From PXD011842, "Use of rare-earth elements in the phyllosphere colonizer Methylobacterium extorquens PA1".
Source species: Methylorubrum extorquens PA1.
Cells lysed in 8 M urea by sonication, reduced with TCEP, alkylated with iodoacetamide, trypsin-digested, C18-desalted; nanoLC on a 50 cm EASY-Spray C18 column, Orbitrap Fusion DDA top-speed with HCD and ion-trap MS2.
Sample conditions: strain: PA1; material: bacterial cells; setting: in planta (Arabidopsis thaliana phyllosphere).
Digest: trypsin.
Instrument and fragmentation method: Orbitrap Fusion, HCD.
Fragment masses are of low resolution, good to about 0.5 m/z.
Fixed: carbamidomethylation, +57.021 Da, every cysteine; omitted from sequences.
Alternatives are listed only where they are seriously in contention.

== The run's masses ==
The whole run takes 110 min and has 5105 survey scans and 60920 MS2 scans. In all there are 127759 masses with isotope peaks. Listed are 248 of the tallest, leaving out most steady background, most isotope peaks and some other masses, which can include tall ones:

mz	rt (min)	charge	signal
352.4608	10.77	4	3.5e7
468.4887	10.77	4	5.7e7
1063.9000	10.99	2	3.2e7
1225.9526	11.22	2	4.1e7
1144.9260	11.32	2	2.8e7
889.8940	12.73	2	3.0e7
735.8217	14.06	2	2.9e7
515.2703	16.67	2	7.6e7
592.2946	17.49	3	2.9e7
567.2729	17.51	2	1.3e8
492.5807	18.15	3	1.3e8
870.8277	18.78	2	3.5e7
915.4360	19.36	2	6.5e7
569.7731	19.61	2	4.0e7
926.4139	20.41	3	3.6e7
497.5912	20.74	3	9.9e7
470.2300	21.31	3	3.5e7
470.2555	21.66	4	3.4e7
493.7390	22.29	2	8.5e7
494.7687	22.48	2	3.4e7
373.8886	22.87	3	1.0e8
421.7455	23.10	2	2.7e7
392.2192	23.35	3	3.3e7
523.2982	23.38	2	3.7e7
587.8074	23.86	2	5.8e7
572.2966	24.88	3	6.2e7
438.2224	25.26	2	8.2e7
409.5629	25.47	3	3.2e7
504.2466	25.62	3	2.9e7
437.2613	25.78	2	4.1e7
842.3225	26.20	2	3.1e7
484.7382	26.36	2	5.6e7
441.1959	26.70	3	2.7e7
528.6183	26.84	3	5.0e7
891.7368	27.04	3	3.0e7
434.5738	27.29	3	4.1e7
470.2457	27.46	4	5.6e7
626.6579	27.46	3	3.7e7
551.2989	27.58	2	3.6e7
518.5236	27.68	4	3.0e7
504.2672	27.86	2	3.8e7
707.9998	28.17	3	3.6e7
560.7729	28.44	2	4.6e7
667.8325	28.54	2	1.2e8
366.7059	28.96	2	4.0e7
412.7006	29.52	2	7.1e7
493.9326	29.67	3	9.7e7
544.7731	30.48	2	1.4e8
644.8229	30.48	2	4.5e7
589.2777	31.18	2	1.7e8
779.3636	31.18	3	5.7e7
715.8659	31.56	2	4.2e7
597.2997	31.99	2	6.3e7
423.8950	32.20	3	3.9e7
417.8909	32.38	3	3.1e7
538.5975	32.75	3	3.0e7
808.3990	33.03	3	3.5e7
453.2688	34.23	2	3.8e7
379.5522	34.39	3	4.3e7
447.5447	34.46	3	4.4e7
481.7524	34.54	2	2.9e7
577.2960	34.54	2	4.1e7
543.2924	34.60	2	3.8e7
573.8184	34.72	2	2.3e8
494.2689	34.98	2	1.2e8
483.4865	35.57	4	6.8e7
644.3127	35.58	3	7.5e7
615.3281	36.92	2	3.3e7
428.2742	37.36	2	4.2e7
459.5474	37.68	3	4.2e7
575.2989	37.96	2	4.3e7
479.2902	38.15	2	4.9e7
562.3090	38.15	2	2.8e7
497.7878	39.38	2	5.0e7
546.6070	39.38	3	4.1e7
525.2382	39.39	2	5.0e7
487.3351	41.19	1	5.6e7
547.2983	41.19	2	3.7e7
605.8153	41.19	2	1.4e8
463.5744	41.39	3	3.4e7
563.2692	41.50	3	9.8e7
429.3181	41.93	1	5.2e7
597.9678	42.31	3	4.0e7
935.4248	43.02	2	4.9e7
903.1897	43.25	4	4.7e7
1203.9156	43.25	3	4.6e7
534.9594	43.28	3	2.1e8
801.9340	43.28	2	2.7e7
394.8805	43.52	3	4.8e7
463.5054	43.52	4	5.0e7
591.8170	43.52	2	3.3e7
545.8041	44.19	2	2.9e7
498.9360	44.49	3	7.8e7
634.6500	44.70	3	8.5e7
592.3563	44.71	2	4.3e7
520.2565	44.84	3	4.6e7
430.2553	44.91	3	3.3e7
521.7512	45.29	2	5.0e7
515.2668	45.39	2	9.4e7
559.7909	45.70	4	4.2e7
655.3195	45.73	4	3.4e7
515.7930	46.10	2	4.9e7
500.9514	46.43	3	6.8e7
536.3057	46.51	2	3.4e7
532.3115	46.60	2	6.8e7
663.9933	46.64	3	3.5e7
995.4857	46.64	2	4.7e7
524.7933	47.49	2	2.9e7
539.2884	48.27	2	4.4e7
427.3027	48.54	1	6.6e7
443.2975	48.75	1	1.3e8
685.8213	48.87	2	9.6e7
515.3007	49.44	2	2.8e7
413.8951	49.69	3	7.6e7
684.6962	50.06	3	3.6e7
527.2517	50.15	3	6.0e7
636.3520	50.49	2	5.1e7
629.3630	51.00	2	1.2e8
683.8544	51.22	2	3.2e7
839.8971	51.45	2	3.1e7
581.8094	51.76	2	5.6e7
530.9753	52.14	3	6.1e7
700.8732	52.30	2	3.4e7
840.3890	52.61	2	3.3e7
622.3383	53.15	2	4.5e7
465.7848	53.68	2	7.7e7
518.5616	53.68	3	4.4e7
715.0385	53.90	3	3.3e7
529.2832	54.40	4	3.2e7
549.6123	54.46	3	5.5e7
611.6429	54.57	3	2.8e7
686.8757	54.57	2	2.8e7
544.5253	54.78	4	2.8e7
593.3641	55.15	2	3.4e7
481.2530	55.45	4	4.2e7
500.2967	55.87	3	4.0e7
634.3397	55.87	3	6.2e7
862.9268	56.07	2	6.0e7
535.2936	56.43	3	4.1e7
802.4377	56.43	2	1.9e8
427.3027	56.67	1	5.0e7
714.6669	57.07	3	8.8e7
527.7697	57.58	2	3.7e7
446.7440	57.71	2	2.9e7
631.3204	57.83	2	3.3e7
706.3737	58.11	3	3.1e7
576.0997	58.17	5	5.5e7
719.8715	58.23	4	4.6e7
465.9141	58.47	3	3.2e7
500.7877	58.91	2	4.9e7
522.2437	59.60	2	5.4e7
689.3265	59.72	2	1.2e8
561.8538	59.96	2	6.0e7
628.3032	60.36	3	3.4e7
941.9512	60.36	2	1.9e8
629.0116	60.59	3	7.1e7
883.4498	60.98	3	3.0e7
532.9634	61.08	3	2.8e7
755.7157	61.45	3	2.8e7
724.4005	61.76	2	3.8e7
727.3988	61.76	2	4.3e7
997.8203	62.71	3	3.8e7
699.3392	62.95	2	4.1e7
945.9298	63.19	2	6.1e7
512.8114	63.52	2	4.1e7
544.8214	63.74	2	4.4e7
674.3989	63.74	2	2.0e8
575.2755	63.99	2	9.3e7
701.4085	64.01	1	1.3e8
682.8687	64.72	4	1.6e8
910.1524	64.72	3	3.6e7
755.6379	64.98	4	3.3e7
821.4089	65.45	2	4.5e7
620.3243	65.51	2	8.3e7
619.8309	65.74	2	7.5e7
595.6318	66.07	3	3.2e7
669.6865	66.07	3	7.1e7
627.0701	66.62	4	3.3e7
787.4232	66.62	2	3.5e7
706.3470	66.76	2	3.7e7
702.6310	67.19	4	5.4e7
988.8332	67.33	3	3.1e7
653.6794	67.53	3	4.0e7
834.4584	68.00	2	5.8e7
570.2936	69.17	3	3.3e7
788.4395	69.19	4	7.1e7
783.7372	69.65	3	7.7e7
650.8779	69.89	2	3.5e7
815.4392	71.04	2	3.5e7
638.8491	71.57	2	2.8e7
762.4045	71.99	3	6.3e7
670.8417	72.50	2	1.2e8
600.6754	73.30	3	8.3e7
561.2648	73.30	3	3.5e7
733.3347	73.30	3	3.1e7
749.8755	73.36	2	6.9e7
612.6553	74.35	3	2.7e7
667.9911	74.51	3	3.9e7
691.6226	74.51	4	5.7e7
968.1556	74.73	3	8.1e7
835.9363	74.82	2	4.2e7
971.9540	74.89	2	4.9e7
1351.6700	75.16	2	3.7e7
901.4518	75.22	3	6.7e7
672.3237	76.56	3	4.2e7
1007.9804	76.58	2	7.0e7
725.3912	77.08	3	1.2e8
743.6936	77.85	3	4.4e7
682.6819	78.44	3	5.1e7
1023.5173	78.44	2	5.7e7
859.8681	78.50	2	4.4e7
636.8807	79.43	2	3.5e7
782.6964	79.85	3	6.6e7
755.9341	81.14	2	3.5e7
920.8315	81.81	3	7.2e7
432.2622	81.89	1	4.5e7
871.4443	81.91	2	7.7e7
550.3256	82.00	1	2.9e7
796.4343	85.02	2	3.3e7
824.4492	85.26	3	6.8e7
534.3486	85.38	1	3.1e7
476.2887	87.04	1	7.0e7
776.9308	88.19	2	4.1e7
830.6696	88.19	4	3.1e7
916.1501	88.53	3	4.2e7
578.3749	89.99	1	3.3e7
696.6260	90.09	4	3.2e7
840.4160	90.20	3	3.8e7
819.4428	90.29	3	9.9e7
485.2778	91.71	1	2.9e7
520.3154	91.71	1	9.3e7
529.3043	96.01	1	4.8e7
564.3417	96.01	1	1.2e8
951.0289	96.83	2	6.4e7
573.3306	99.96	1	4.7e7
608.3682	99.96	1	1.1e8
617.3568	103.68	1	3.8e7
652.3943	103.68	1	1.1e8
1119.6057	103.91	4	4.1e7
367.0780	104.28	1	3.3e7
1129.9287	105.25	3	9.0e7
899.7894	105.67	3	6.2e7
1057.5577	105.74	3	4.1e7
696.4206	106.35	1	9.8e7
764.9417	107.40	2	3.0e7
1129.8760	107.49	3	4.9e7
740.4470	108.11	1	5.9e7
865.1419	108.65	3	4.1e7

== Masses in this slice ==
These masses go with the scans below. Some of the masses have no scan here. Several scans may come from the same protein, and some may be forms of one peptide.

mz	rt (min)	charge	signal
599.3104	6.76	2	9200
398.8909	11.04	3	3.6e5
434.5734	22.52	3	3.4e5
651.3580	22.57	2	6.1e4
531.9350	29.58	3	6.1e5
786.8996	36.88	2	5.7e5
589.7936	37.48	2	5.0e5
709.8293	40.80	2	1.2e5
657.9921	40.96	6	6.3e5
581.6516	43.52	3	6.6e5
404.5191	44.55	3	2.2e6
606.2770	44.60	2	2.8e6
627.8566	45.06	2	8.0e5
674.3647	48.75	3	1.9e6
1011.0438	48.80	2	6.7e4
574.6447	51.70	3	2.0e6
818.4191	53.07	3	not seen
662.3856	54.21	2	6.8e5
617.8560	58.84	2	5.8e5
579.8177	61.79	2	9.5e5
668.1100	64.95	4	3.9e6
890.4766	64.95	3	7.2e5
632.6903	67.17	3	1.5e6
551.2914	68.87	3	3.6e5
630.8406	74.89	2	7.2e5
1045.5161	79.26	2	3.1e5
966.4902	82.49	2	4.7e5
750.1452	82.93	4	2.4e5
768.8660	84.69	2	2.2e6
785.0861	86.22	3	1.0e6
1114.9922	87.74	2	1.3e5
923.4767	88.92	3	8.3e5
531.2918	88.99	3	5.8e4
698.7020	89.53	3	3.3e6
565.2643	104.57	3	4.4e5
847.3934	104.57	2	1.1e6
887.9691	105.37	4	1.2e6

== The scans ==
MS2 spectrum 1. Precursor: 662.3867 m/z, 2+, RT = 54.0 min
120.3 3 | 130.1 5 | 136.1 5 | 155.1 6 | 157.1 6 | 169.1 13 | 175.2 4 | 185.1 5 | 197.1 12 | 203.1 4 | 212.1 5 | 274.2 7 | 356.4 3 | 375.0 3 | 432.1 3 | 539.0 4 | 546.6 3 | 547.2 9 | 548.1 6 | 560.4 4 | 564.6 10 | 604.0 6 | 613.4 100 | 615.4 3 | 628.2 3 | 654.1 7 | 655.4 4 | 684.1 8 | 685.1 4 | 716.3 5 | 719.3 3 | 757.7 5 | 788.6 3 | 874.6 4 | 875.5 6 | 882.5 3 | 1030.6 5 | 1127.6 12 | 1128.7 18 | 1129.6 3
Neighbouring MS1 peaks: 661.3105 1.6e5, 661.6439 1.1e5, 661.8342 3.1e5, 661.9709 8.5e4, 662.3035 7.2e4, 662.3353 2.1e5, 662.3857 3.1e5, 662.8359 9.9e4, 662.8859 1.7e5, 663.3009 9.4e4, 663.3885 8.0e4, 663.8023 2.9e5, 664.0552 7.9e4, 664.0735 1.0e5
Peak annotations: 175.2: y1; 274.2: y2; 615.4: y5; 716.3: y6; 874.6: y8; 1030.6: y10; 1127.6: y11; 564.6: y11++; 197.1: b2; 157.1: y1-H2O; 169.1: a2
Rank 1: VPPGVTGTIVEVR [secure, 99%]

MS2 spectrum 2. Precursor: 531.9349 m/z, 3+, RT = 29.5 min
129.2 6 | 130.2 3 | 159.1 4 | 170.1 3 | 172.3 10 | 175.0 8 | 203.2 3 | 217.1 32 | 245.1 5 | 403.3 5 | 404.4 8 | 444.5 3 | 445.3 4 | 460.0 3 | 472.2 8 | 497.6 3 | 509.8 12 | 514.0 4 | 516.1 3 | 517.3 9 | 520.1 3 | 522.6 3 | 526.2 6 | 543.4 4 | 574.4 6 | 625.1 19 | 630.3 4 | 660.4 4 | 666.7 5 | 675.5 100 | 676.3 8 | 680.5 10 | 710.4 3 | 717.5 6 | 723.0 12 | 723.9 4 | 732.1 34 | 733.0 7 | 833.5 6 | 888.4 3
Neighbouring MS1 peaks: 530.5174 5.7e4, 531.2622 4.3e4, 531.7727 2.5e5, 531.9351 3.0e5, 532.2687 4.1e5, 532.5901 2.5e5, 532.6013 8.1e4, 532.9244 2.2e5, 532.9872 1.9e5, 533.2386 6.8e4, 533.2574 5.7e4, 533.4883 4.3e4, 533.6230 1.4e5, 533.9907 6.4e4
Peak annotations: 175.0: y1; 404.4: y3; 517.3: y4; 445.3: y7++; 509.8: y8++; 574.4: y9++; 625.1: y10++; 675.5: y11++; 732.1: y12++; 245.1: b2; 710.4: b12++; 723.0: y12-H2O++; 217.1: a2
Rank 1: MLTTEERTDLQTR [secure, 99%]

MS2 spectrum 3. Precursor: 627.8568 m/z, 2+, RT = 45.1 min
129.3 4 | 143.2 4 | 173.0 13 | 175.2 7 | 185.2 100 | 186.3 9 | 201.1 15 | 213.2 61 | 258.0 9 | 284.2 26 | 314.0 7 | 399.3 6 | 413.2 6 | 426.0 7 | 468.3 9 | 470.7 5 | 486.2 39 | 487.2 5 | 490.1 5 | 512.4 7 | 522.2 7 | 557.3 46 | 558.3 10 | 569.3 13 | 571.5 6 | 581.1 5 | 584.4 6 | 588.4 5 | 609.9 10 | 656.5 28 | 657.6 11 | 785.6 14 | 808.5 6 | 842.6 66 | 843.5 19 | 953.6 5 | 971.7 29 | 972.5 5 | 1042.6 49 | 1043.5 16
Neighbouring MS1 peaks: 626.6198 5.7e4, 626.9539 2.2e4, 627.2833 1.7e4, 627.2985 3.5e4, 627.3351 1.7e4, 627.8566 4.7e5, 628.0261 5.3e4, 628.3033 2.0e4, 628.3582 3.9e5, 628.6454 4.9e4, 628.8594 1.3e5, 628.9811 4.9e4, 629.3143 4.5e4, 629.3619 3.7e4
Peak annotations: 175.2: y1; 557.3: y5; 656.5: y6; 785.6: y7; 842.6: y8; 971.7: y9; 1042.6: y10; 213.2: b2; 284.2: b3; 413.2: b4; 468.3: y4-H2O; 953.6: y9-H2O; 569.3: y11-H2O++; 185.2: a2; 571.5: a6; 486.2: y4 or y9++; 558.3: y5 iso1; 657.6: y6 iso1; 843.5: y8 iso1; 1043.5: y10 iso1
Rank 1: VIAEGEVAPTIR [secure, 99%]

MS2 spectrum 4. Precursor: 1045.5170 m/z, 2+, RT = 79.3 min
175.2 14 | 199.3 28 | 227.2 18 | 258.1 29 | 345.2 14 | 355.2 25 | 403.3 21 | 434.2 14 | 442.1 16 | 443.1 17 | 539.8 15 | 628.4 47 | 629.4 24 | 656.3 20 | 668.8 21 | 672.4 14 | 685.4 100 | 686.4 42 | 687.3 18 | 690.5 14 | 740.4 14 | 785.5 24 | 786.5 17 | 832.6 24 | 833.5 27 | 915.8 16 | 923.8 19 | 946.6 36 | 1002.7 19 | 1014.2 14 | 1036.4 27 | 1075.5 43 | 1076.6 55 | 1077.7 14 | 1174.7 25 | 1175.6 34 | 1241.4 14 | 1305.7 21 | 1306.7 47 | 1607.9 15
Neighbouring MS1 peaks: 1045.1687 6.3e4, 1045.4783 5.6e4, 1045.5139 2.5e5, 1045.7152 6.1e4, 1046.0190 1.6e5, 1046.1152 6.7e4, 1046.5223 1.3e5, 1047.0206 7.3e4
Peak annotations: 175.2: y1; 403.3: y3; 628.4: y6; 685.4: y7; 832.6: y8; 946.6: y9; 1075.5: y10; 1174.7: y11; 1305.7: y12; 227.2: b2; 355.2: b3; 785.5: b7; 199.3: a2; 1036.4: p-H2O++; 629.4: y6 iso1
Rank 1: LIQESDVMVENFGPGALDR [secure, 99%]

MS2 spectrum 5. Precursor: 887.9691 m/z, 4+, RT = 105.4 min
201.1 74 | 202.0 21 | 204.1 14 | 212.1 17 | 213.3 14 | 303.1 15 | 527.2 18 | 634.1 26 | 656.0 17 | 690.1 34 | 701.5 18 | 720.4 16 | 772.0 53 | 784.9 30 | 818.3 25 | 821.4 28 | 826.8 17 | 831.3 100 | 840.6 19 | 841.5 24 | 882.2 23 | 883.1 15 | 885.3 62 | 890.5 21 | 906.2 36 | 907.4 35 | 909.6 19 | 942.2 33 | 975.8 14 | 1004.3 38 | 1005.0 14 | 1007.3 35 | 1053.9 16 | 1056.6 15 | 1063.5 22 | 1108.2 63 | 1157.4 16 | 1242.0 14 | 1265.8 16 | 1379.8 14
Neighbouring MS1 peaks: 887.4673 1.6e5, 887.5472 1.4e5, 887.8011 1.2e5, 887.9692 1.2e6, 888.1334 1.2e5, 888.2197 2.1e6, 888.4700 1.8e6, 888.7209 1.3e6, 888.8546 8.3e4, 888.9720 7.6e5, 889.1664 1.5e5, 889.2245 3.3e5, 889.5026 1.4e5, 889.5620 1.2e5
Peak annotations: 204.1: y2; 303.1: y3; 701.5: y7; 909.6: y9; 1265.8: y13; 690.1: y14++; 906.2: y18++; 1063.5: y21++; 656.0: b12++; 1005.0: b19++; 201.1: a2
Rank 1: DIPNVSEEALKNLDEAGIVYIGAEVHAGDILVGK [probable, 90%]

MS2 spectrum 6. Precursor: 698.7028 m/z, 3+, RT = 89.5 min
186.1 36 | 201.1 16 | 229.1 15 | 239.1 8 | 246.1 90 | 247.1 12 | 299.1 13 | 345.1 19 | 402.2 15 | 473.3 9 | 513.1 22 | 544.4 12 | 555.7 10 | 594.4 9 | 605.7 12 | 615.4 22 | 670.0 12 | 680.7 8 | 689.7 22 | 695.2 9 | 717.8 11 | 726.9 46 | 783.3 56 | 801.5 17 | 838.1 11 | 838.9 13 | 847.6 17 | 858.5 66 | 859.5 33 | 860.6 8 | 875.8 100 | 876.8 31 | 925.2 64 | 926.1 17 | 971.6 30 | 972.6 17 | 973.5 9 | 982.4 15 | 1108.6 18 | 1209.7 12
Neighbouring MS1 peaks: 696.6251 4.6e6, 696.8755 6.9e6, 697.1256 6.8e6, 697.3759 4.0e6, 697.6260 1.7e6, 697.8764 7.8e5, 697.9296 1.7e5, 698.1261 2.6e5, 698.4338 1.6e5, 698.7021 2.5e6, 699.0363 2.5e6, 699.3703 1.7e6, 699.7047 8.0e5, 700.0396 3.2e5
Peak annotations: 473.3: y5; 544.4: y6; 615.4: y7; 801.5: y8; 858.5: y9; 971.6: y10; 1108.6: y11; 1209.7: y12; 605.7: y12++; 670.0: y13++; 726.9: y14++; 783.3: y15++; 925.2: y18++; 982.4: y19++; 246.1: b2; 345.1: b3; 402.2: b4; 229.1: b2-NH3; 838.1: b16-H2O++ or y16-H2O++; 875.8: y17++ or b17++; 859.5: y9 iso1; 972.6: y10 iso1
Rank 1: MNVGQILETHLGWAAAGLGR [secure, 99%]

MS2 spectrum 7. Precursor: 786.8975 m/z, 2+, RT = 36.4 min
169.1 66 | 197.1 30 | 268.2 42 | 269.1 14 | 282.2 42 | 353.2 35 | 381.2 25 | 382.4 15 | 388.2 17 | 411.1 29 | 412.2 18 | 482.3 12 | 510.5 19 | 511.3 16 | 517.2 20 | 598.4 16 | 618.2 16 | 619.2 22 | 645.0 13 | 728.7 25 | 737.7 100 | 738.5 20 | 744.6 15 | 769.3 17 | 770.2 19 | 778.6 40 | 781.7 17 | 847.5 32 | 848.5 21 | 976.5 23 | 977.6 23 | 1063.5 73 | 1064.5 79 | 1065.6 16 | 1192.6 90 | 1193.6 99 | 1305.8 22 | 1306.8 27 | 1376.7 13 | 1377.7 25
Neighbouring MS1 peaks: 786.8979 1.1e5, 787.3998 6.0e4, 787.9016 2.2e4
Peak annotations: 388.2: y4; 517.2: y5; 618.2: y6; 847.5: y8; 976.5: y9; 1063.5: y10; 1192.6: y11; 1305.8: y12; 1376.7: y13; 737.7: y14++; 197.1: b2; 268.2: b3; 381.2: b4; 510.5: b5; 169.1: a2; 353.2: a4; 482.3: a5; 848.5: y8 iso1
Rank 1: VPAIESETQTEAAAR [secure, 99%]

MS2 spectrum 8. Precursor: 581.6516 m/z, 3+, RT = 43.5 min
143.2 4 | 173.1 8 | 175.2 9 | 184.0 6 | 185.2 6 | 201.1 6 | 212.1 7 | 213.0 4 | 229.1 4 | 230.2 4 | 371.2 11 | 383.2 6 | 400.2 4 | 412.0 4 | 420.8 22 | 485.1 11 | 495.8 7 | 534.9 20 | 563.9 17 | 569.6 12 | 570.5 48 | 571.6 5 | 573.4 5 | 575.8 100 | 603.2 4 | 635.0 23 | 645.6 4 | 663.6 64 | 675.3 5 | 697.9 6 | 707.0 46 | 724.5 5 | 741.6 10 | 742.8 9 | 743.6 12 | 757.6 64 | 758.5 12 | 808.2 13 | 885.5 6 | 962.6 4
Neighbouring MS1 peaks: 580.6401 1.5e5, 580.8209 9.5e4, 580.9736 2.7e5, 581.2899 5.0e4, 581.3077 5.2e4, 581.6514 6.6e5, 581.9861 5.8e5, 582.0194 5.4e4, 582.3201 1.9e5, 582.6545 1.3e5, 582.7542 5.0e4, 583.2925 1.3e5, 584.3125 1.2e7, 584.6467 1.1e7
Peak annotations: 175.2: y1; 741.6: y6; 371.2: y6++; 420.8: y7++; 485.1: y8++; 534.9: y9++; 570.5: y10++; 635.0: y11++; 663.6: y12++; 757.6: y14++; 808.2: y15++; 230.2: b2; 675.3: b7; 724.5: y6-NH3; 212.1: b2-H2O; 400.2: b4-H2O; 885.5: b9-H2O; 707.0: y13++ or b14++; 575.8: p-H2O+++
Rank 1: QTTSGEAVEVPVTLRR [secure, 99%]

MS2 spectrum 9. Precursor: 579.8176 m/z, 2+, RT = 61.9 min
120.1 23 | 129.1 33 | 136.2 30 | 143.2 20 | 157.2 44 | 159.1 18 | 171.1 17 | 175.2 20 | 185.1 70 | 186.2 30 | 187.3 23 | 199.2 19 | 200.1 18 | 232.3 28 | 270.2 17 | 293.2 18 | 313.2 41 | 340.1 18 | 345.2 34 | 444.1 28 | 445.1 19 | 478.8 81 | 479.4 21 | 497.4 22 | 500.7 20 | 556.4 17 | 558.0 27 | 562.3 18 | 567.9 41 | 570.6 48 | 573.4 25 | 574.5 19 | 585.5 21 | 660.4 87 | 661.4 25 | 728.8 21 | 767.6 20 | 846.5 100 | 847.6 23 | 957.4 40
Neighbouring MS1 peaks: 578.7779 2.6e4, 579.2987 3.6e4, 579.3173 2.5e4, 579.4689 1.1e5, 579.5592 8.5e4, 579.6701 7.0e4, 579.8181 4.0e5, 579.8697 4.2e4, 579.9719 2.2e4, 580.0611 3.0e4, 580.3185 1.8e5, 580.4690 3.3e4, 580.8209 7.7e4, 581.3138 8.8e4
Peak annotations: 175.2: y1; 232.3: y2; 345.2: y3; 573.4: y5; 660.4: y6; 846.5: y7; 185.1: b2; 313.2: b3; 157.2: a2; 570.6: p-H2O++; 159.1: imm. W; 661.4: y6 iso1; 847.6: y7 iso1
Rank 1: LAQWSEVLGR [secure, 99%]

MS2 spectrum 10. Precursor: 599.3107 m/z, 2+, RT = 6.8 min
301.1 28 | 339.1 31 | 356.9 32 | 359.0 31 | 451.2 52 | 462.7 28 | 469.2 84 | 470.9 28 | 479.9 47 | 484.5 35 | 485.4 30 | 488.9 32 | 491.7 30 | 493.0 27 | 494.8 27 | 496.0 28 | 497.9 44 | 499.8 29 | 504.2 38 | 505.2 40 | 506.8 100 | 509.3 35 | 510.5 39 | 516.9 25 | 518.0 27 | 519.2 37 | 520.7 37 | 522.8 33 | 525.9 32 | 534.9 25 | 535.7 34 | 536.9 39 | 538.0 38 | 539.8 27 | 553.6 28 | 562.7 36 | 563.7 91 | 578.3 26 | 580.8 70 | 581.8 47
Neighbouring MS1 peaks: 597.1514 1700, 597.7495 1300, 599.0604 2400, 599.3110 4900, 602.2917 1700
Peak annotations: no ion series assigned
Rank 1: none found

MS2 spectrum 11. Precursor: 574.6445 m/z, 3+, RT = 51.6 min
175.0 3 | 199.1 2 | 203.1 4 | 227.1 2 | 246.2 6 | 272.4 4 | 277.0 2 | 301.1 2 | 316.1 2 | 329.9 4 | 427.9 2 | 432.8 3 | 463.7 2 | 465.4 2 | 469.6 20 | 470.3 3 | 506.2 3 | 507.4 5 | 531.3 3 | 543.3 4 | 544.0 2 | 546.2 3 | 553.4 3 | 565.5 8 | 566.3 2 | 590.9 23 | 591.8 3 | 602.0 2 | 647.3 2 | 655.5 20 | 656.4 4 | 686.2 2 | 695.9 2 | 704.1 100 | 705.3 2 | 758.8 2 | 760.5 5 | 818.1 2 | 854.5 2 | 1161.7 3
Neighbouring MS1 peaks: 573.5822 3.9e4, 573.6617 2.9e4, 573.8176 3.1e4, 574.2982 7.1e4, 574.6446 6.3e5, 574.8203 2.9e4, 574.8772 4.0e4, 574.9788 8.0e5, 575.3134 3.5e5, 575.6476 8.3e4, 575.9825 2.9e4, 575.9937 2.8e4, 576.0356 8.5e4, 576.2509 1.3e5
Peak annotations: 246.2: y2; 543.3: y5; 272.4: y5++; 854.5: y8; 427.9: y8++; 655.5: y12++; 704.1: y13++; 469.6: y13+++; 760.5: y14++; 203.1: b2; 316.1: b3; 553.4: y10-H2O++; 1161.7: b11-H2O
Rank 1: SDLPEGIRPLTPAEAR [secure, 99%]

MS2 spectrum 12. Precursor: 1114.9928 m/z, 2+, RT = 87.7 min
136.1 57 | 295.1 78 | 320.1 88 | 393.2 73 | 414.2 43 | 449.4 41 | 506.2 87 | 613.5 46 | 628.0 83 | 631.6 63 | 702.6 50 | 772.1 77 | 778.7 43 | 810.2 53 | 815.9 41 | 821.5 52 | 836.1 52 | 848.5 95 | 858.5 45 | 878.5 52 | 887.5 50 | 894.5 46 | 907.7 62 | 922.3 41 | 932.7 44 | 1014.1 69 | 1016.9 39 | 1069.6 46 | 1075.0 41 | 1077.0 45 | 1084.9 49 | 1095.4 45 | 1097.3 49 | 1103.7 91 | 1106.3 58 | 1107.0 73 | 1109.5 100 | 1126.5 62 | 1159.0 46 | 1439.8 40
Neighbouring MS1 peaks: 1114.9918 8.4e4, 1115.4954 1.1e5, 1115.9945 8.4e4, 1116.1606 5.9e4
Peak annotations: 295.1: y2; 320.1: b2; 1106.3: p-H2O++; 136.1: imm. Y
Rank 1: RYPDVFDEGYGSGVGYGDLY [uncertain, 50%]

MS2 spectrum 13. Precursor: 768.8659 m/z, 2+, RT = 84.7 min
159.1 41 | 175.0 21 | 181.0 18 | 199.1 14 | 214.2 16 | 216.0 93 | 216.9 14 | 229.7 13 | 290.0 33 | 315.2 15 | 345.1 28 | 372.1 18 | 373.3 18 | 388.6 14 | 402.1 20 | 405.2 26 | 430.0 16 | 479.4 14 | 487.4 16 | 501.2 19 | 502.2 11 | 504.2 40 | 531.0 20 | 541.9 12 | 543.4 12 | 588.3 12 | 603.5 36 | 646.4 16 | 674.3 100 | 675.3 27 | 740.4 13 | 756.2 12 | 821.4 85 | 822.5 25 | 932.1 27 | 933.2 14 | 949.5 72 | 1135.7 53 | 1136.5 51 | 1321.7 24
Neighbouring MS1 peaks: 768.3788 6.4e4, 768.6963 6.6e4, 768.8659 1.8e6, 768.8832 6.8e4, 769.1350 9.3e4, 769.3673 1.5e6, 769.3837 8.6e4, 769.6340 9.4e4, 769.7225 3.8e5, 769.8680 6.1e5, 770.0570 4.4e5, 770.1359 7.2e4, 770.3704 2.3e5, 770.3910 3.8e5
Peak annotations: 175.0: y1; 290.0: y2; 405.2: y3; 504.2: y4; 603.5: y5; 674.3: y6; 821.4: y7; 949.5: y8; 1135.7: y9; 1321.7: y10; 216.0: b2; 402.1: b3; 588.3: b4; 199.1: b2-NH3; 159.1: imm. W; 675.3: y6 iso1; 822.5: y7 iso1
Rank 1: SQWWQFAVVDDR [secure, 99%]

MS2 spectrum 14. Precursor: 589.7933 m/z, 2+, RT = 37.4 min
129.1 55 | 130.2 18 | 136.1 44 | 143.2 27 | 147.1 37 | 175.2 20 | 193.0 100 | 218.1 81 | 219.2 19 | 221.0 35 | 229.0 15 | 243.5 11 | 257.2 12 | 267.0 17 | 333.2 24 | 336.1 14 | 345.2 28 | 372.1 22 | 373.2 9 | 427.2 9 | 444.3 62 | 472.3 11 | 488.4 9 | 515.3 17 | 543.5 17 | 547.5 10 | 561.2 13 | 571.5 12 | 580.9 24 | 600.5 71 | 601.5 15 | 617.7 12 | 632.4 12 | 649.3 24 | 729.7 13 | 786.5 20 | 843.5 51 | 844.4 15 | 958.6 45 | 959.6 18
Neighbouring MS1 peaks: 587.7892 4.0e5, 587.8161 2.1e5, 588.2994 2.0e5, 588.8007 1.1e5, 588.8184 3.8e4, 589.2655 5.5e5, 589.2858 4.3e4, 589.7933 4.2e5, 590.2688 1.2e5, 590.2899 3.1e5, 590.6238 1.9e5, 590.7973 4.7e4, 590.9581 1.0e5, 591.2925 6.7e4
Peak annotations: 175.2: y1; 345.2: y3; 444.3: y4; 543.5: y5; 600.5: y6; 729.7: y7; 786.5: y8; 843.5: y9; 958.6: y10; 221.0: b2; 336.1: b3; 257.2: y2-NH3; 193.0: a2; 561.2: b6-H2O or y11++; 580.9: p-H2O++; 136.1: imm. Y; 601.5: y6 iso1; 844.4: y9 iso1; 959.6: y10 iso1
Rank 1: GYDGGEGVVAVR [secure, 99%]

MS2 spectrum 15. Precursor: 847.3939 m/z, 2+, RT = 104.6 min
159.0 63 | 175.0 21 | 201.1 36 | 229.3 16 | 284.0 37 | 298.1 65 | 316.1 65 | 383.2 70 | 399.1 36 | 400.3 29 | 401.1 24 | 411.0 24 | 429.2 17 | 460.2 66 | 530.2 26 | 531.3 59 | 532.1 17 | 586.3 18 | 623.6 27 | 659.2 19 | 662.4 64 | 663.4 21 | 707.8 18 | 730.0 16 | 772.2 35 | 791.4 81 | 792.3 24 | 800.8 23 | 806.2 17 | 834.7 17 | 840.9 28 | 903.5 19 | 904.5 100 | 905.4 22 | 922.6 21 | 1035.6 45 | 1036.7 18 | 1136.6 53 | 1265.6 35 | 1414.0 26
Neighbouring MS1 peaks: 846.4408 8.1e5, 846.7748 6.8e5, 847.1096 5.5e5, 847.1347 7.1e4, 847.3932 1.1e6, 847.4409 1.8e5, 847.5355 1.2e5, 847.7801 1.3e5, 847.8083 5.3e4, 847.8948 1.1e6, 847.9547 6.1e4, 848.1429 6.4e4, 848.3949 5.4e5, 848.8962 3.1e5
Peak annotations: 175.0: y1; 460.2: y4; 531.3: y5; 662.4: y6; 791.4: y7; 904.5: y8; 1035.6: y9; 1136.6: y10; 1265.6: y11; 201.1: b2; 316.1: b3; 429.2: b4; 659.2: b6; 903.5: b8; 298.1: b3-H2O; 532.1: y5 iso1; 663.4: y6 iso1; 792.3: y7 iso1; 905.4: y8 iso1; 1036.7: y9 iso1
Rank 1: EADIETMLEMAGLDR [secure, 99%]

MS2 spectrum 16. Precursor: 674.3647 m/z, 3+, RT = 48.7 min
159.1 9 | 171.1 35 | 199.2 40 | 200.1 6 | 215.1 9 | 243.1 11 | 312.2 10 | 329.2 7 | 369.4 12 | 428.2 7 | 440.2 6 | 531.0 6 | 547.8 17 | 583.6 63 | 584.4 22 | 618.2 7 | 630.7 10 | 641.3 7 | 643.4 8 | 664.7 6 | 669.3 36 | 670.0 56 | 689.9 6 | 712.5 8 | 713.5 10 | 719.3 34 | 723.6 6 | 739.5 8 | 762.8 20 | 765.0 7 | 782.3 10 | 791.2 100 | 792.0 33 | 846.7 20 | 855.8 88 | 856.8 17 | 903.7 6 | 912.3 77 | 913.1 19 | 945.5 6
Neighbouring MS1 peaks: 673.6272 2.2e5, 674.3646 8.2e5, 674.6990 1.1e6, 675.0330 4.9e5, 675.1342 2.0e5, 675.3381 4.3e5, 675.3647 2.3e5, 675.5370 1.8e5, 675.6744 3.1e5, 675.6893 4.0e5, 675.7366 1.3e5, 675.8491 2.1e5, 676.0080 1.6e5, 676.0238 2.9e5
Peak annotations: 329.2: y3; 243.1: y4++; 712.5: y6; 547.8: y10++; 583.6: y11++; 669.3: y13++; 719.3: y14++; 762.8: y15++; 791.2: y16++; 855.8: y17++; 912.3: y18++; 199.2: b2; 215.1: y2-NH3; 723.6: b8-H2O; 171.1: a2; 713.5: a8; 312.2: b3 or y3-NH3; 782.3: y16-H2O++ or y16-NH3++; 846.7: y17-H2O++ or b17++
Rank 1: VVIEGSVGDAPVADVQRPGR [secure, 99%]

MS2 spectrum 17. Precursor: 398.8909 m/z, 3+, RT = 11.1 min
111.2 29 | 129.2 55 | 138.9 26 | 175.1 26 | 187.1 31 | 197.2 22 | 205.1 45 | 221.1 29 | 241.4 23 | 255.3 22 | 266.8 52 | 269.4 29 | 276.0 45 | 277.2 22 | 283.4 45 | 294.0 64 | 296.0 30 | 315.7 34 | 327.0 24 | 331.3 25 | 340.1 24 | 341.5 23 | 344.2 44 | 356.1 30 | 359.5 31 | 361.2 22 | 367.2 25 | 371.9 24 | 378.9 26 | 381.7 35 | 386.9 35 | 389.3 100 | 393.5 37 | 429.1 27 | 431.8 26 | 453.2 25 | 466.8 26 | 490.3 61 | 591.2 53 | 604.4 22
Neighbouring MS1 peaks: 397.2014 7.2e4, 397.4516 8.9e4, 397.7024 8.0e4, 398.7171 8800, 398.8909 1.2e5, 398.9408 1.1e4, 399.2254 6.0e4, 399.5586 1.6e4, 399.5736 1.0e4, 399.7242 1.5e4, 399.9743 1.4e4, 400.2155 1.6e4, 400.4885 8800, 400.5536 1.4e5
Peak annotations: 175.1: y1; 276.0: y2; 389.3: y3; 490.3: y4; 591.2: y5; 205.1: b2; 361.2: b3; 604.4: b5
Rank 1: GFRKDTTLTR [secure, 98%]

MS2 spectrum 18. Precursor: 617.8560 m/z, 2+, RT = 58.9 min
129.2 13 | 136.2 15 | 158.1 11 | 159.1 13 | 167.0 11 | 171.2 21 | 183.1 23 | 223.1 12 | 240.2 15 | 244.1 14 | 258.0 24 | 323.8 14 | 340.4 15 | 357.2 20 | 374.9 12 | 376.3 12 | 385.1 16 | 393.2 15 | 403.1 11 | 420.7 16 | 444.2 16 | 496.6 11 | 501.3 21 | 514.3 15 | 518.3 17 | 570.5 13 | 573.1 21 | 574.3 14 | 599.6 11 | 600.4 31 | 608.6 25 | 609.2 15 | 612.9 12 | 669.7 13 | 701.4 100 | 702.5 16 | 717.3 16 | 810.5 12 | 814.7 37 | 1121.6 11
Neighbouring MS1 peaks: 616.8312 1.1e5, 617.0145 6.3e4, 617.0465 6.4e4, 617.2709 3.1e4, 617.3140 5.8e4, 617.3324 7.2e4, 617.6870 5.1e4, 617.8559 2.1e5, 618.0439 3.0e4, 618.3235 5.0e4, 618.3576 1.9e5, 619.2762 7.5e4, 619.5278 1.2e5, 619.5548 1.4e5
Peak annotations: 357.2: y3; 444.2: y4; 501.3: y5; 600.4: y6; 701.4: y7; 814.7: y8; 1121.6: y11; 171.2: b2; 258.0: b3; 240.2: b3-H2O; 403.1: b4-H2O; 393.2: a4; 136.2: imm. Y; 702.5: y7 iso1
Rank 1: LGSYLTVGSPIK [secure, 99%]

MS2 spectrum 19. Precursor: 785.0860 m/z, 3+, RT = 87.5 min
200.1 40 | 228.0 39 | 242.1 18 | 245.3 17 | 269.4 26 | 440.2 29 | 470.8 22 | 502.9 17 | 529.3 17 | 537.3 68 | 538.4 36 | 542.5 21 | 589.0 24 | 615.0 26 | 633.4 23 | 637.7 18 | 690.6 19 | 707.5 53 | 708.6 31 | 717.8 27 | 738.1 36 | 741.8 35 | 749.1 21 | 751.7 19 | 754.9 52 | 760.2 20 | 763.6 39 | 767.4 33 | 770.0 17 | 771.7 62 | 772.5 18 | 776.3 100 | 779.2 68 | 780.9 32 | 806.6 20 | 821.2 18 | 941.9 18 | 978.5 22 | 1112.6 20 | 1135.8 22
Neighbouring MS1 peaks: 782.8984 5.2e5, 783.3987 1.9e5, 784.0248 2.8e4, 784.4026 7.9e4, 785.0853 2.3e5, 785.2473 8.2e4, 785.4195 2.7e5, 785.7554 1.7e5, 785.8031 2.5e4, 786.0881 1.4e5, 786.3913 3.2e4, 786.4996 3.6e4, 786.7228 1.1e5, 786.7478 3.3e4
Peak annotations: 529.3: y5; 633.4: y13++; 771.7: y15++; 821.2: y16++; 941.9: y19++; 228.0: b2; 200.1: a2; 779.2: p-H2O+++
Rank 1: NLDEAGIVYIGAEVHAGDILVGK [probable, 85%]

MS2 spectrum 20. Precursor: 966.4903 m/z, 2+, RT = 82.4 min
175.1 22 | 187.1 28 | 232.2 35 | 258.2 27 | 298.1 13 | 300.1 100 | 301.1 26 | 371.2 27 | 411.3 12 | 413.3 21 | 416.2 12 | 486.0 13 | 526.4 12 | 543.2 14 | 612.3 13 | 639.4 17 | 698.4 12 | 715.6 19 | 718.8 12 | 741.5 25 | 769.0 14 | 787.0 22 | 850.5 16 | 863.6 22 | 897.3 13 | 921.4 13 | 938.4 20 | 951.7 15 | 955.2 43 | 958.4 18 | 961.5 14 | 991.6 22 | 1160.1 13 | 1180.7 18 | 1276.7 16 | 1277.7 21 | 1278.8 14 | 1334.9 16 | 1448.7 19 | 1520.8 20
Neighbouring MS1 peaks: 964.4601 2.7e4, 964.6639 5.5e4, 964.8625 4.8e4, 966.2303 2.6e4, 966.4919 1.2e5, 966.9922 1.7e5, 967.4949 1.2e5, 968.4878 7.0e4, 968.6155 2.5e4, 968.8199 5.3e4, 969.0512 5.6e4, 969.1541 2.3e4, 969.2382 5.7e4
Peak annotations: 175.1: y1; 232.2: y2; 416.2: y4; 991.6: y9; 1276.7: y12; 1448.7: y14; 187.1: b2; 300.1: b3; 413.3: b4; 698.4: y7-NH3
Rank 1: GEIIADGPSTEFGELALGR [secure, 99%]

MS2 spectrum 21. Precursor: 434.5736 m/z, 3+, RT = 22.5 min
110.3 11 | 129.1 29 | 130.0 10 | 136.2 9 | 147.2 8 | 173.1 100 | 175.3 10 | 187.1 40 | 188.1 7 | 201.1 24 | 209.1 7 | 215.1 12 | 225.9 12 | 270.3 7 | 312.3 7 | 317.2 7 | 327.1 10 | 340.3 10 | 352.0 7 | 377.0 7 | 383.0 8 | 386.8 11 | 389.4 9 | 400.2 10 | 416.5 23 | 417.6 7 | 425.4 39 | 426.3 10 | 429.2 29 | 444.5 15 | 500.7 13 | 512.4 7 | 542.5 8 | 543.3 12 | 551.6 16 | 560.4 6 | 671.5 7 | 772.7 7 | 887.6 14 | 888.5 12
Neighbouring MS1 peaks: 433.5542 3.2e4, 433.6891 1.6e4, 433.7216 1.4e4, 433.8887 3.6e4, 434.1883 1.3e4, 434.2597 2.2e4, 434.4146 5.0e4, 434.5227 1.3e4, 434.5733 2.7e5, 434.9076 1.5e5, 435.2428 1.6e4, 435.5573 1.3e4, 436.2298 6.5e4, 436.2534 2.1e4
Peak annotations: 147.2: y1; 429.2: y4; 215.1: y4++; 543.3: y5; 671.5: y6; 386.8: y7++; 887.6: y8; 444.5: y8++; 500.7: y9++; 551.6: y10++; 201.1: b2; 129.1: y1-H2O; 187.1: y2-NH3; 542.5: y10-H2O++; 512.4: b5-H2O; 173.1: a2
Rank 1: SLTLDTKNPQGK [secure, 99%]

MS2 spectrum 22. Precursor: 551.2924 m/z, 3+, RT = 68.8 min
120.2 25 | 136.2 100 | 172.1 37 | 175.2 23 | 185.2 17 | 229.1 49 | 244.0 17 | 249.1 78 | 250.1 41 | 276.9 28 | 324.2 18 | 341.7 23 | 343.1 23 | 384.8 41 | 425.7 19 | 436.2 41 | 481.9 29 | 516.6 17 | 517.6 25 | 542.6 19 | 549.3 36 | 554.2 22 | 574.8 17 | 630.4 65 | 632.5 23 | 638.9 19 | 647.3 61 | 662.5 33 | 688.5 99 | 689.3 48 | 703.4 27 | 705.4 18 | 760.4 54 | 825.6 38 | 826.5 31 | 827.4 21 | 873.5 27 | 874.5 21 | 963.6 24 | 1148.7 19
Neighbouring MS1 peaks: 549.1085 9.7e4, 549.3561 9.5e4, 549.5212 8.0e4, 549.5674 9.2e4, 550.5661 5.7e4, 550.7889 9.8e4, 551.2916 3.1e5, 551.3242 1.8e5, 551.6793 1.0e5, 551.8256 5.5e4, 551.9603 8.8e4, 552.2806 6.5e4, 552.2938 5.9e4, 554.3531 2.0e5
Peak annotations: 175.2: y1; 436.2: y4; 549.3: y5; 662.5: y6; 825.6: y7; 481.9: y8++; 517.6: y9++; 1148.7: y10; 574.8: y10++; 638.9: y11++; 688.5: y12++; 276.9: b2; 249.1: a2; 120.2: imm. F; 136.2: imm. Y
Rank 1: YIVQDAHYLIGFGR [secure, 99%]

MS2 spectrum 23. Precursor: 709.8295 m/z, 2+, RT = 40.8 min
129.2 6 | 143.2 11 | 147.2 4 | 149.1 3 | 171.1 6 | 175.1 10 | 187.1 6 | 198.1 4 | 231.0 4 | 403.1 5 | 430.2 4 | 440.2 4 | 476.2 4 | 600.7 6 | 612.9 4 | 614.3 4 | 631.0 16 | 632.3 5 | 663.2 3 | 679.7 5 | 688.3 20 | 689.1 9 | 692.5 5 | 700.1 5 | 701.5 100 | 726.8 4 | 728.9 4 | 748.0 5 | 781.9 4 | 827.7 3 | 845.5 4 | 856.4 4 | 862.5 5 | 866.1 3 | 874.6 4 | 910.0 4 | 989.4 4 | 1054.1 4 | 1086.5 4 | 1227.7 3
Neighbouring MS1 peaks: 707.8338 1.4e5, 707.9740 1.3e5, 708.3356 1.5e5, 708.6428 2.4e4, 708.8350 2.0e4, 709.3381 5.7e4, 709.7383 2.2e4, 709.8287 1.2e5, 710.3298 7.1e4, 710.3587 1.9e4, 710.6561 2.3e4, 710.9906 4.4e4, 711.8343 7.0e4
Peak annotations: 175.1: y1; 403.1: y3; 874.6: y7; 989.4: y8; 631.0: y10++; 430.2: b3; 856.4: y7-H2O; 1086.5: y9-H2O; 1227.7: b10-NH3
Rank 1: (+43.01)-DRDDEQTILDR [favoured, 80%]

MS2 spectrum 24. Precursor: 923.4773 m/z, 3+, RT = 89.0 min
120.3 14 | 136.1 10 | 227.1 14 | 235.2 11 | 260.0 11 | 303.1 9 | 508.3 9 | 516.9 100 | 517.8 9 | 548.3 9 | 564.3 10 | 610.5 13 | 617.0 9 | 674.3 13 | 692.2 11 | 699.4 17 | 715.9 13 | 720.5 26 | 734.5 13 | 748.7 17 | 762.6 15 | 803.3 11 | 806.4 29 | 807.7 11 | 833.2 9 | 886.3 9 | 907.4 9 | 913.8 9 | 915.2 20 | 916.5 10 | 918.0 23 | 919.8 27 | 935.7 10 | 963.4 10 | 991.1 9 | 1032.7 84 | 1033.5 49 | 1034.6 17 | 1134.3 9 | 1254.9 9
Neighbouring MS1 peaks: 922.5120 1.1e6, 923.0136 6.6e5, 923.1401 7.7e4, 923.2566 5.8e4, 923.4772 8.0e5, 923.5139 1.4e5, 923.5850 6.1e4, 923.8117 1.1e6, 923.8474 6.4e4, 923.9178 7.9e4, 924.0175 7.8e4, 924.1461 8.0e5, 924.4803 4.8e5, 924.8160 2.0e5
Peak annotations: 806.4: y7; 935.7: y8; 1032.7: y9; 516.9: y9++; 610.5: b11++; 748.7: b13++; 235.2: a2; 120.3: imm. F; 136.1: imm. Y; 1033.5: y9 iso1
Rank 1: VYEAIVRGDDTFEAGIPESFNVLVK [uncertain, 60%]

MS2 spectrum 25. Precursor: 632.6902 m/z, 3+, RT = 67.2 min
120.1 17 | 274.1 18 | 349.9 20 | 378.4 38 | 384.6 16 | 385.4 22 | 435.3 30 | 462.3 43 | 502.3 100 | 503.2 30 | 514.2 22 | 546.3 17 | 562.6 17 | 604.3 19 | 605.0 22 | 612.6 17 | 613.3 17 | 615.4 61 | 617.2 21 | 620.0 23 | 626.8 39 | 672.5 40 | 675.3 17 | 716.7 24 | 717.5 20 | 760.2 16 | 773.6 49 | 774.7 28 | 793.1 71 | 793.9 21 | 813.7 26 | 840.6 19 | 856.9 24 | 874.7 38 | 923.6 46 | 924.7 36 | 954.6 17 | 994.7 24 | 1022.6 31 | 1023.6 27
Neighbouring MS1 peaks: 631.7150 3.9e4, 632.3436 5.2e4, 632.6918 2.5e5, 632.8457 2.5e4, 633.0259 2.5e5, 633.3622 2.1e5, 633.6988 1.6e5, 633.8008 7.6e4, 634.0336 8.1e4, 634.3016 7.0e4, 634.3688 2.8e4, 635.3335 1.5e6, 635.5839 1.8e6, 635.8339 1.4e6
Compared with scan 1, this peptide measures about 572.29 Da heavier. Recurring here: that scan's y2, y5, y6 and y8.
Peak annotations: 274.1: y2; 502.3: y4; 615.4: y5; 716.7: y6; 773.6: y7; 874.7: y8; 613.3: y12++; 840.6: y16++; 672.5: b6; 923.6: b9; 462.3: b9++; 1022.6: b10; 562.6: b11++; 385.4: b7++ or y3-H2O; 626.8: p-H2O+++; 503.2: y4 iso1; 774.7: y7 iso1
Rank 1: DTSLRVPPGVTGTIVEVR [secure, 99%]

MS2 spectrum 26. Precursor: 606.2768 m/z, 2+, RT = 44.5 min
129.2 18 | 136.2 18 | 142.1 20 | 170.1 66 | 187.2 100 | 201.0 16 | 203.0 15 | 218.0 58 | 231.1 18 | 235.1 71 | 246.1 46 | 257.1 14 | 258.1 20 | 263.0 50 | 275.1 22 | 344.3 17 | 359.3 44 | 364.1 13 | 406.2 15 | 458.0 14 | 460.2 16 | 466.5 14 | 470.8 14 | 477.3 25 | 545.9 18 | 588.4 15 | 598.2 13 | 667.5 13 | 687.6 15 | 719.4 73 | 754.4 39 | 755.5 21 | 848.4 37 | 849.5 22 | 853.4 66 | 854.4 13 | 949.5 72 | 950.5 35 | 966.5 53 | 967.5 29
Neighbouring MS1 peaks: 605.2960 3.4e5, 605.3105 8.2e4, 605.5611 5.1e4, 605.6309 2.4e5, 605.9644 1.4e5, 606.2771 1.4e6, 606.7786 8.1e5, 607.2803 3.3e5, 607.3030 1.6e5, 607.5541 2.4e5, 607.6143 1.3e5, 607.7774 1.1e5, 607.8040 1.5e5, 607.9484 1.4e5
Peak annotations: 275.1: y2; 406.2: y3; 477.3: y4; 719.4: y6; 848.4: y7; 949.5: y8; 263.0: b2; 364.1: b3; 129.2: y1-H2O; 257.1: y2-H2O; 258.1: y2-NH3; 460.2: y4-NH3; 235.1: a2; 588.4: y5-H2O or b5-H2O; 849.5: y7 iso1; 950.5: y8 iso1
Rank 1: MMTEIEAMQK [secure, 99%]

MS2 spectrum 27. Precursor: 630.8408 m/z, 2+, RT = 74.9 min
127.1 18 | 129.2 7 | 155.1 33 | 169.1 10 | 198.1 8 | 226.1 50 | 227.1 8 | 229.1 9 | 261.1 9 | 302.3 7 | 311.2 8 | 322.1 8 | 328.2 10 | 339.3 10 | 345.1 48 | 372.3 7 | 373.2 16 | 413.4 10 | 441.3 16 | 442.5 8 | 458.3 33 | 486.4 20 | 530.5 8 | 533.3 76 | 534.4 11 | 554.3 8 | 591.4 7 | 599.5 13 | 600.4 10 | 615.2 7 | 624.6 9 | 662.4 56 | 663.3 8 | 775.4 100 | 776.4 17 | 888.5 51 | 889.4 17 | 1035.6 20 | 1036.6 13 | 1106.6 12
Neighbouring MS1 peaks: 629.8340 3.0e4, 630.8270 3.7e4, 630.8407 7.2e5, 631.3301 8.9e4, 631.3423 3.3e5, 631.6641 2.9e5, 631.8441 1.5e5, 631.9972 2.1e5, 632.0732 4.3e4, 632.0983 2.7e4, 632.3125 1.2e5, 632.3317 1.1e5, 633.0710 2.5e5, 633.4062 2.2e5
Peak annotations: 322.1: y2; 533.3: y4; 662.4: y5; 775.4: y6; 888.5: y7; 1035.6: y8; 1106.6: y9; 155.1: b2; 226.1: b3; 373.2: b4; 486.4: b5; 127.1: a2; 198.1: a3; 458.3: a5; 534.4: y4 iso1; 663.3: y5 iso1; 776.4: y6 iso1; 889.4: y7 iso1; 1036.6: y8 iso1
Rank 1: GPAFLLEPNFR [secure, 99%]

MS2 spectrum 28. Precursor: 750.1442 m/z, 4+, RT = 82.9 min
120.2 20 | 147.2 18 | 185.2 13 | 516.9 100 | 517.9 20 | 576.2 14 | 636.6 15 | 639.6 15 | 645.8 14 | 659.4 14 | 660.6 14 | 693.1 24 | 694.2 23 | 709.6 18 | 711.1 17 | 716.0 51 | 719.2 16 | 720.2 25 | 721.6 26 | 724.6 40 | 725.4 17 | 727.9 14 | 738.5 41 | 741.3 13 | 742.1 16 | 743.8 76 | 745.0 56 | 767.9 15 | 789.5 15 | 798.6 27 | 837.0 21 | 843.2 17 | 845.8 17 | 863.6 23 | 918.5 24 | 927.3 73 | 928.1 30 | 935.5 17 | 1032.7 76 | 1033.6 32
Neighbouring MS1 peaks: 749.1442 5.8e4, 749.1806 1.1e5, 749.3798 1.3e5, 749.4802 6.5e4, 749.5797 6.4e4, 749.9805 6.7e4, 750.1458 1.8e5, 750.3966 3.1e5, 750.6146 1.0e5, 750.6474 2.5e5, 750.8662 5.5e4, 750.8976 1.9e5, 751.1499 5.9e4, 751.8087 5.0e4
Peak annotations: 147.2: y1; 719.2: y6; 935.5: y8; 1032.7: y9; 516.9: y9++; 724.6: b13++; 798.6: b14++; 927.3: b17++; 716.0: b13-H2O++; 789.5: y7-NH3 or b14-H2O++; 120.2: imm. F; 1033.6: y9 iso1
Rank 1: TKVYEAIVRGDDTFEAGIPESFNVLVK [probable, 90%]

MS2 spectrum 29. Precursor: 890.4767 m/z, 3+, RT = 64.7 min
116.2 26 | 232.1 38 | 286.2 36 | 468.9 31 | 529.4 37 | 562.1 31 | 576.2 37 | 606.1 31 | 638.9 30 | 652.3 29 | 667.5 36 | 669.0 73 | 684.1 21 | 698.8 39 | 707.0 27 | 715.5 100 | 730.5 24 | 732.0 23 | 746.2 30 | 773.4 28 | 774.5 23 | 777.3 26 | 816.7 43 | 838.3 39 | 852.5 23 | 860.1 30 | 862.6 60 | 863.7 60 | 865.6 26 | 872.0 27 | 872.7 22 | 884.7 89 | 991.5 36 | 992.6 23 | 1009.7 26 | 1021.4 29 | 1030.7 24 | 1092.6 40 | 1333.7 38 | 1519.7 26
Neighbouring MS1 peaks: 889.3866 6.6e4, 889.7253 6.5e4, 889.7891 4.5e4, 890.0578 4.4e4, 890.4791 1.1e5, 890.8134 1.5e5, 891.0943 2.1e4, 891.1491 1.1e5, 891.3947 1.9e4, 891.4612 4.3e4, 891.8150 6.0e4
Peak annotations: 232.1: y2; 529.4: y5; 715.5: y7; 862.6: y8; 991.5: y9; 1092.6: y10; 638.9: y12++; 1333.7: y13; 667.5: y13++; 1519.7: y15; 816.7: y16++; 1030.7: y20++; 730.5: y21+++; 286.2: b3; 576.2: b11++; 669.0: b13++; 746.2: b15++; 1009.7: a10; 884.7: p-H2O+++; 992.6: y9 iso1
Rank 1: VGEPVKKGEIIADGPSTEFGELALGR [secure, 99%]

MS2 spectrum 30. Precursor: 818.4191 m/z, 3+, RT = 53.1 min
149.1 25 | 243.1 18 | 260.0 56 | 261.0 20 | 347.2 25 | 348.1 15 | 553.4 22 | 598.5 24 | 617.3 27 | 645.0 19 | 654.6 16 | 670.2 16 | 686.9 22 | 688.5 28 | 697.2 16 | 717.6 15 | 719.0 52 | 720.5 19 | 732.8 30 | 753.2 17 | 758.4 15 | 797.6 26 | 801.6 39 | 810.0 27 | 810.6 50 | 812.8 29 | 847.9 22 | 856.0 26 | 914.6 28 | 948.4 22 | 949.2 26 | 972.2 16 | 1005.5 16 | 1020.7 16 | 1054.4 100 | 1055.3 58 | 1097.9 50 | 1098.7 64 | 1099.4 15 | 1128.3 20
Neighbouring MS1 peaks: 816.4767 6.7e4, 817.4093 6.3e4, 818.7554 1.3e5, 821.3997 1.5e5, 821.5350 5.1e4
Peak annotations: 617.3: y7; 688.5: y8; 801.6: y9; 914.6: y10; 1098.7: y12; 948.4: y20++; 1005.5: y21++; 1054.4: y22++; 1097.9: y23++; 260.0: b2; 347.2: b3; 243.1: b2-NH3; 812.8: p-H2O+++
Rank 1: MQSPDGQETGRPAAILIAGPTASGK [probable, 90%]

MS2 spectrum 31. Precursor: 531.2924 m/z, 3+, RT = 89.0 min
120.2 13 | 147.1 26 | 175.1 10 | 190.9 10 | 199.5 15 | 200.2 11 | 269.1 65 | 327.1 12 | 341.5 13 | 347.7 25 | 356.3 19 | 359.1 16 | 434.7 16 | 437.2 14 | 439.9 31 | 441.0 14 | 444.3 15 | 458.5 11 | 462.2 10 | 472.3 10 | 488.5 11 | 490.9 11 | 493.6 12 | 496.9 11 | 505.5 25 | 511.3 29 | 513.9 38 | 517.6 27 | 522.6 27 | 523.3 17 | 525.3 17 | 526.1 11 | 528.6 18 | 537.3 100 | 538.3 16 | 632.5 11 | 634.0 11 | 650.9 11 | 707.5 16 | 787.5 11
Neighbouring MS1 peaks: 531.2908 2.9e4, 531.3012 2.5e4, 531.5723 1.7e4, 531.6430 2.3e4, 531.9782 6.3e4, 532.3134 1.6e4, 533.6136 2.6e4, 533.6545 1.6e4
Peak annotations: no ion series assigned
Rank 1: none found

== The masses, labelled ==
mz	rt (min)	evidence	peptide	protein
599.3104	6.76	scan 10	unassigned	-
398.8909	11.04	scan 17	GFRKDTTLTR	rpoB
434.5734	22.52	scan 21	SLTLDTKNPQGK	frc
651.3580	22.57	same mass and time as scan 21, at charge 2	SLTLDTKNPQGK	frc
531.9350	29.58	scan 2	MLTTEERTDLQTR	Lytic murein transglycosylase (A0AAX3WBG3)
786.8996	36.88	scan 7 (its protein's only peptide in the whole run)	VPAIESETQTEAAAR	Uncharacterized protein (A0A2N9AIU1) (rests on one peptide)
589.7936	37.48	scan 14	GYDGGEGVVAVR	Putative L,D-transpeptidase catalytic domain (YkuD) (A0A2N9AQF4)
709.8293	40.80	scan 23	(+43.01)-DRDDEQTILDR (uncertain)	rpoB, if the peptide is right
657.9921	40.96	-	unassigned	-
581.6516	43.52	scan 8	QTTSGEAVEVPVTLRR	DUF2382 domain-containing protein (A0A1S1PBH5)
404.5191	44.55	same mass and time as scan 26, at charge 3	MMTEIEAMQK	rpoB
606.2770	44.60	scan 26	MMTEIEAMQK	rpoB
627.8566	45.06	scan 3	VIAEGEVAPTIR	DUF2382 domain-containing protein (A0A1S1PBH5)
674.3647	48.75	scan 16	VVIEGSVGDAPVADVQRPGR	Putative L,D-transpeptidase catalytic domain (YkuD) (A0A2N9AQF4)
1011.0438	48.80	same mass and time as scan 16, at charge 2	VVIEGSVGDAPVADVQRPGR	Putative L,D-transpeptidase catalytic domain (YkuD) (A0A2N9AQF4)
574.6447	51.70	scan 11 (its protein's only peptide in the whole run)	SDLPEGIRPLTPAEAR	Putative CoxF (A0A2N9ANY2) (rests on one peptide)
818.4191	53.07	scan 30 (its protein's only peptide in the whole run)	MQSPDGQETGRPAAILIAGPTASGK	miaA (rests on one peptide)
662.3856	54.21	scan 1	VPPGVTGTIVEVR	rpoB
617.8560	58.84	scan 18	LGSYLTVGSPIK	frc
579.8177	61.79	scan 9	LAQWSEVLGR	Lytic murein transglycosylase (A0AAX3WBG3)
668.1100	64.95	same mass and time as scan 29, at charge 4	VGEPVKKGEIIADGPSTEFGELALGR	rpoB
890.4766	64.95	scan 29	VGEPVKKGEIIADGPSTEFGELALGR	rpoB
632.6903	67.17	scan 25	DTSLRVPPGVTGTIVEVR	rpoB
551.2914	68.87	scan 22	YIVQDAHYLIGFGR	TenA family protein (A0AAX3WE40)
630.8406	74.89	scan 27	GPAFLLEPNFR	Lytic murein transglycosylase (A0AAX3WBG3)
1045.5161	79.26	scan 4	LIQESDVMVENFGPGALDR	frc
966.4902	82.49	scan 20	GEIIADGPSTEFGELALGR	rpoB
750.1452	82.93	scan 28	TKVYEAIVRGDDTFEAGIPESFNVLVK	rpoB
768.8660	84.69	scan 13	SQWWQFAVVDDR	rpoB
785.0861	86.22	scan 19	NLDEAGIVYIGAEVHAGDILVGK	rpoB
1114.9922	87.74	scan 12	RYPDVFDEGYGSGVGYGDLY (uncertain)	Putative L,D-transpeptidase catalytic domain (YkuD) (A0A2N9AQF4), if the peptide is right
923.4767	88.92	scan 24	VYEAIVRGDDTFEAGIPESFNVLVK (uncertain)	rpoB, if the peptide is right
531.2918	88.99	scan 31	unassigned	-
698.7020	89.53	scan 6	MNVGQILETHLGWAAAGLGR	rpoB
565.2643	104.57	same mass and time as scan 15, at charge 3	EADIETMLEMAGLDR	rpoB
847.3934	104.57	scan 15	EADIETMLEMAGLDR	rpoB
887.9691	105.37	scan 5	DIPNVSEEALKNLDEAGIVYIGAEVHAGDILVGK	rpoB

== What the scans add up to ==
- Scans 1, 5, 6, 13, 15, 17, 19, 20, 25, 26, 28 and 29: 12 peptides of DNA-directed RNA polymerase subunit beta (rpoB, A9W8N8, Methylorubrum extorquens). These scans cover residues 780-805, 860-893, 922-939, 997-1006, 1015-1036, 1127-1146, 1208-1222 and 1318-1344 of its 1376 residues. Scans 23 and 24 may belong here too.
- Scans 2, 9 and 27: 3 peptides of Lytic murein transglycosylase (KEC54_16970, A0AAX3WBG3, Methylorubrum extorquens). These scans cover residues 102-111, 299-309 and 347-359 of its 413 residues.
- Scans 3 and 8: 2 peptides of DUF2382 domain-containing protein (BK022_02675, A0A1S1PBH5, Methylorubrum extorquens). These scans cover residues 82-93 and 124-139 of its 163 residues.
- Scans 4, 18 and 21: 3 peptides of Formyl-CoA:oxalate CoA-transferase (frc, A0A1S1NYR7, Methylorubrum extorquens). These scans cover residues 69-80, 86-104 and 364-375 of its 416 residues.
- Scans 14 and 16: 2 peptides of Putative L,D-transpeptidase catalytic domain (YkuD) (TK0001_2993, A0A2N9AQF4, Methylorubrum extorquens). These scans cover residues 141-160 and 167-178 of its 214 residues. Scan 12 may belong here too.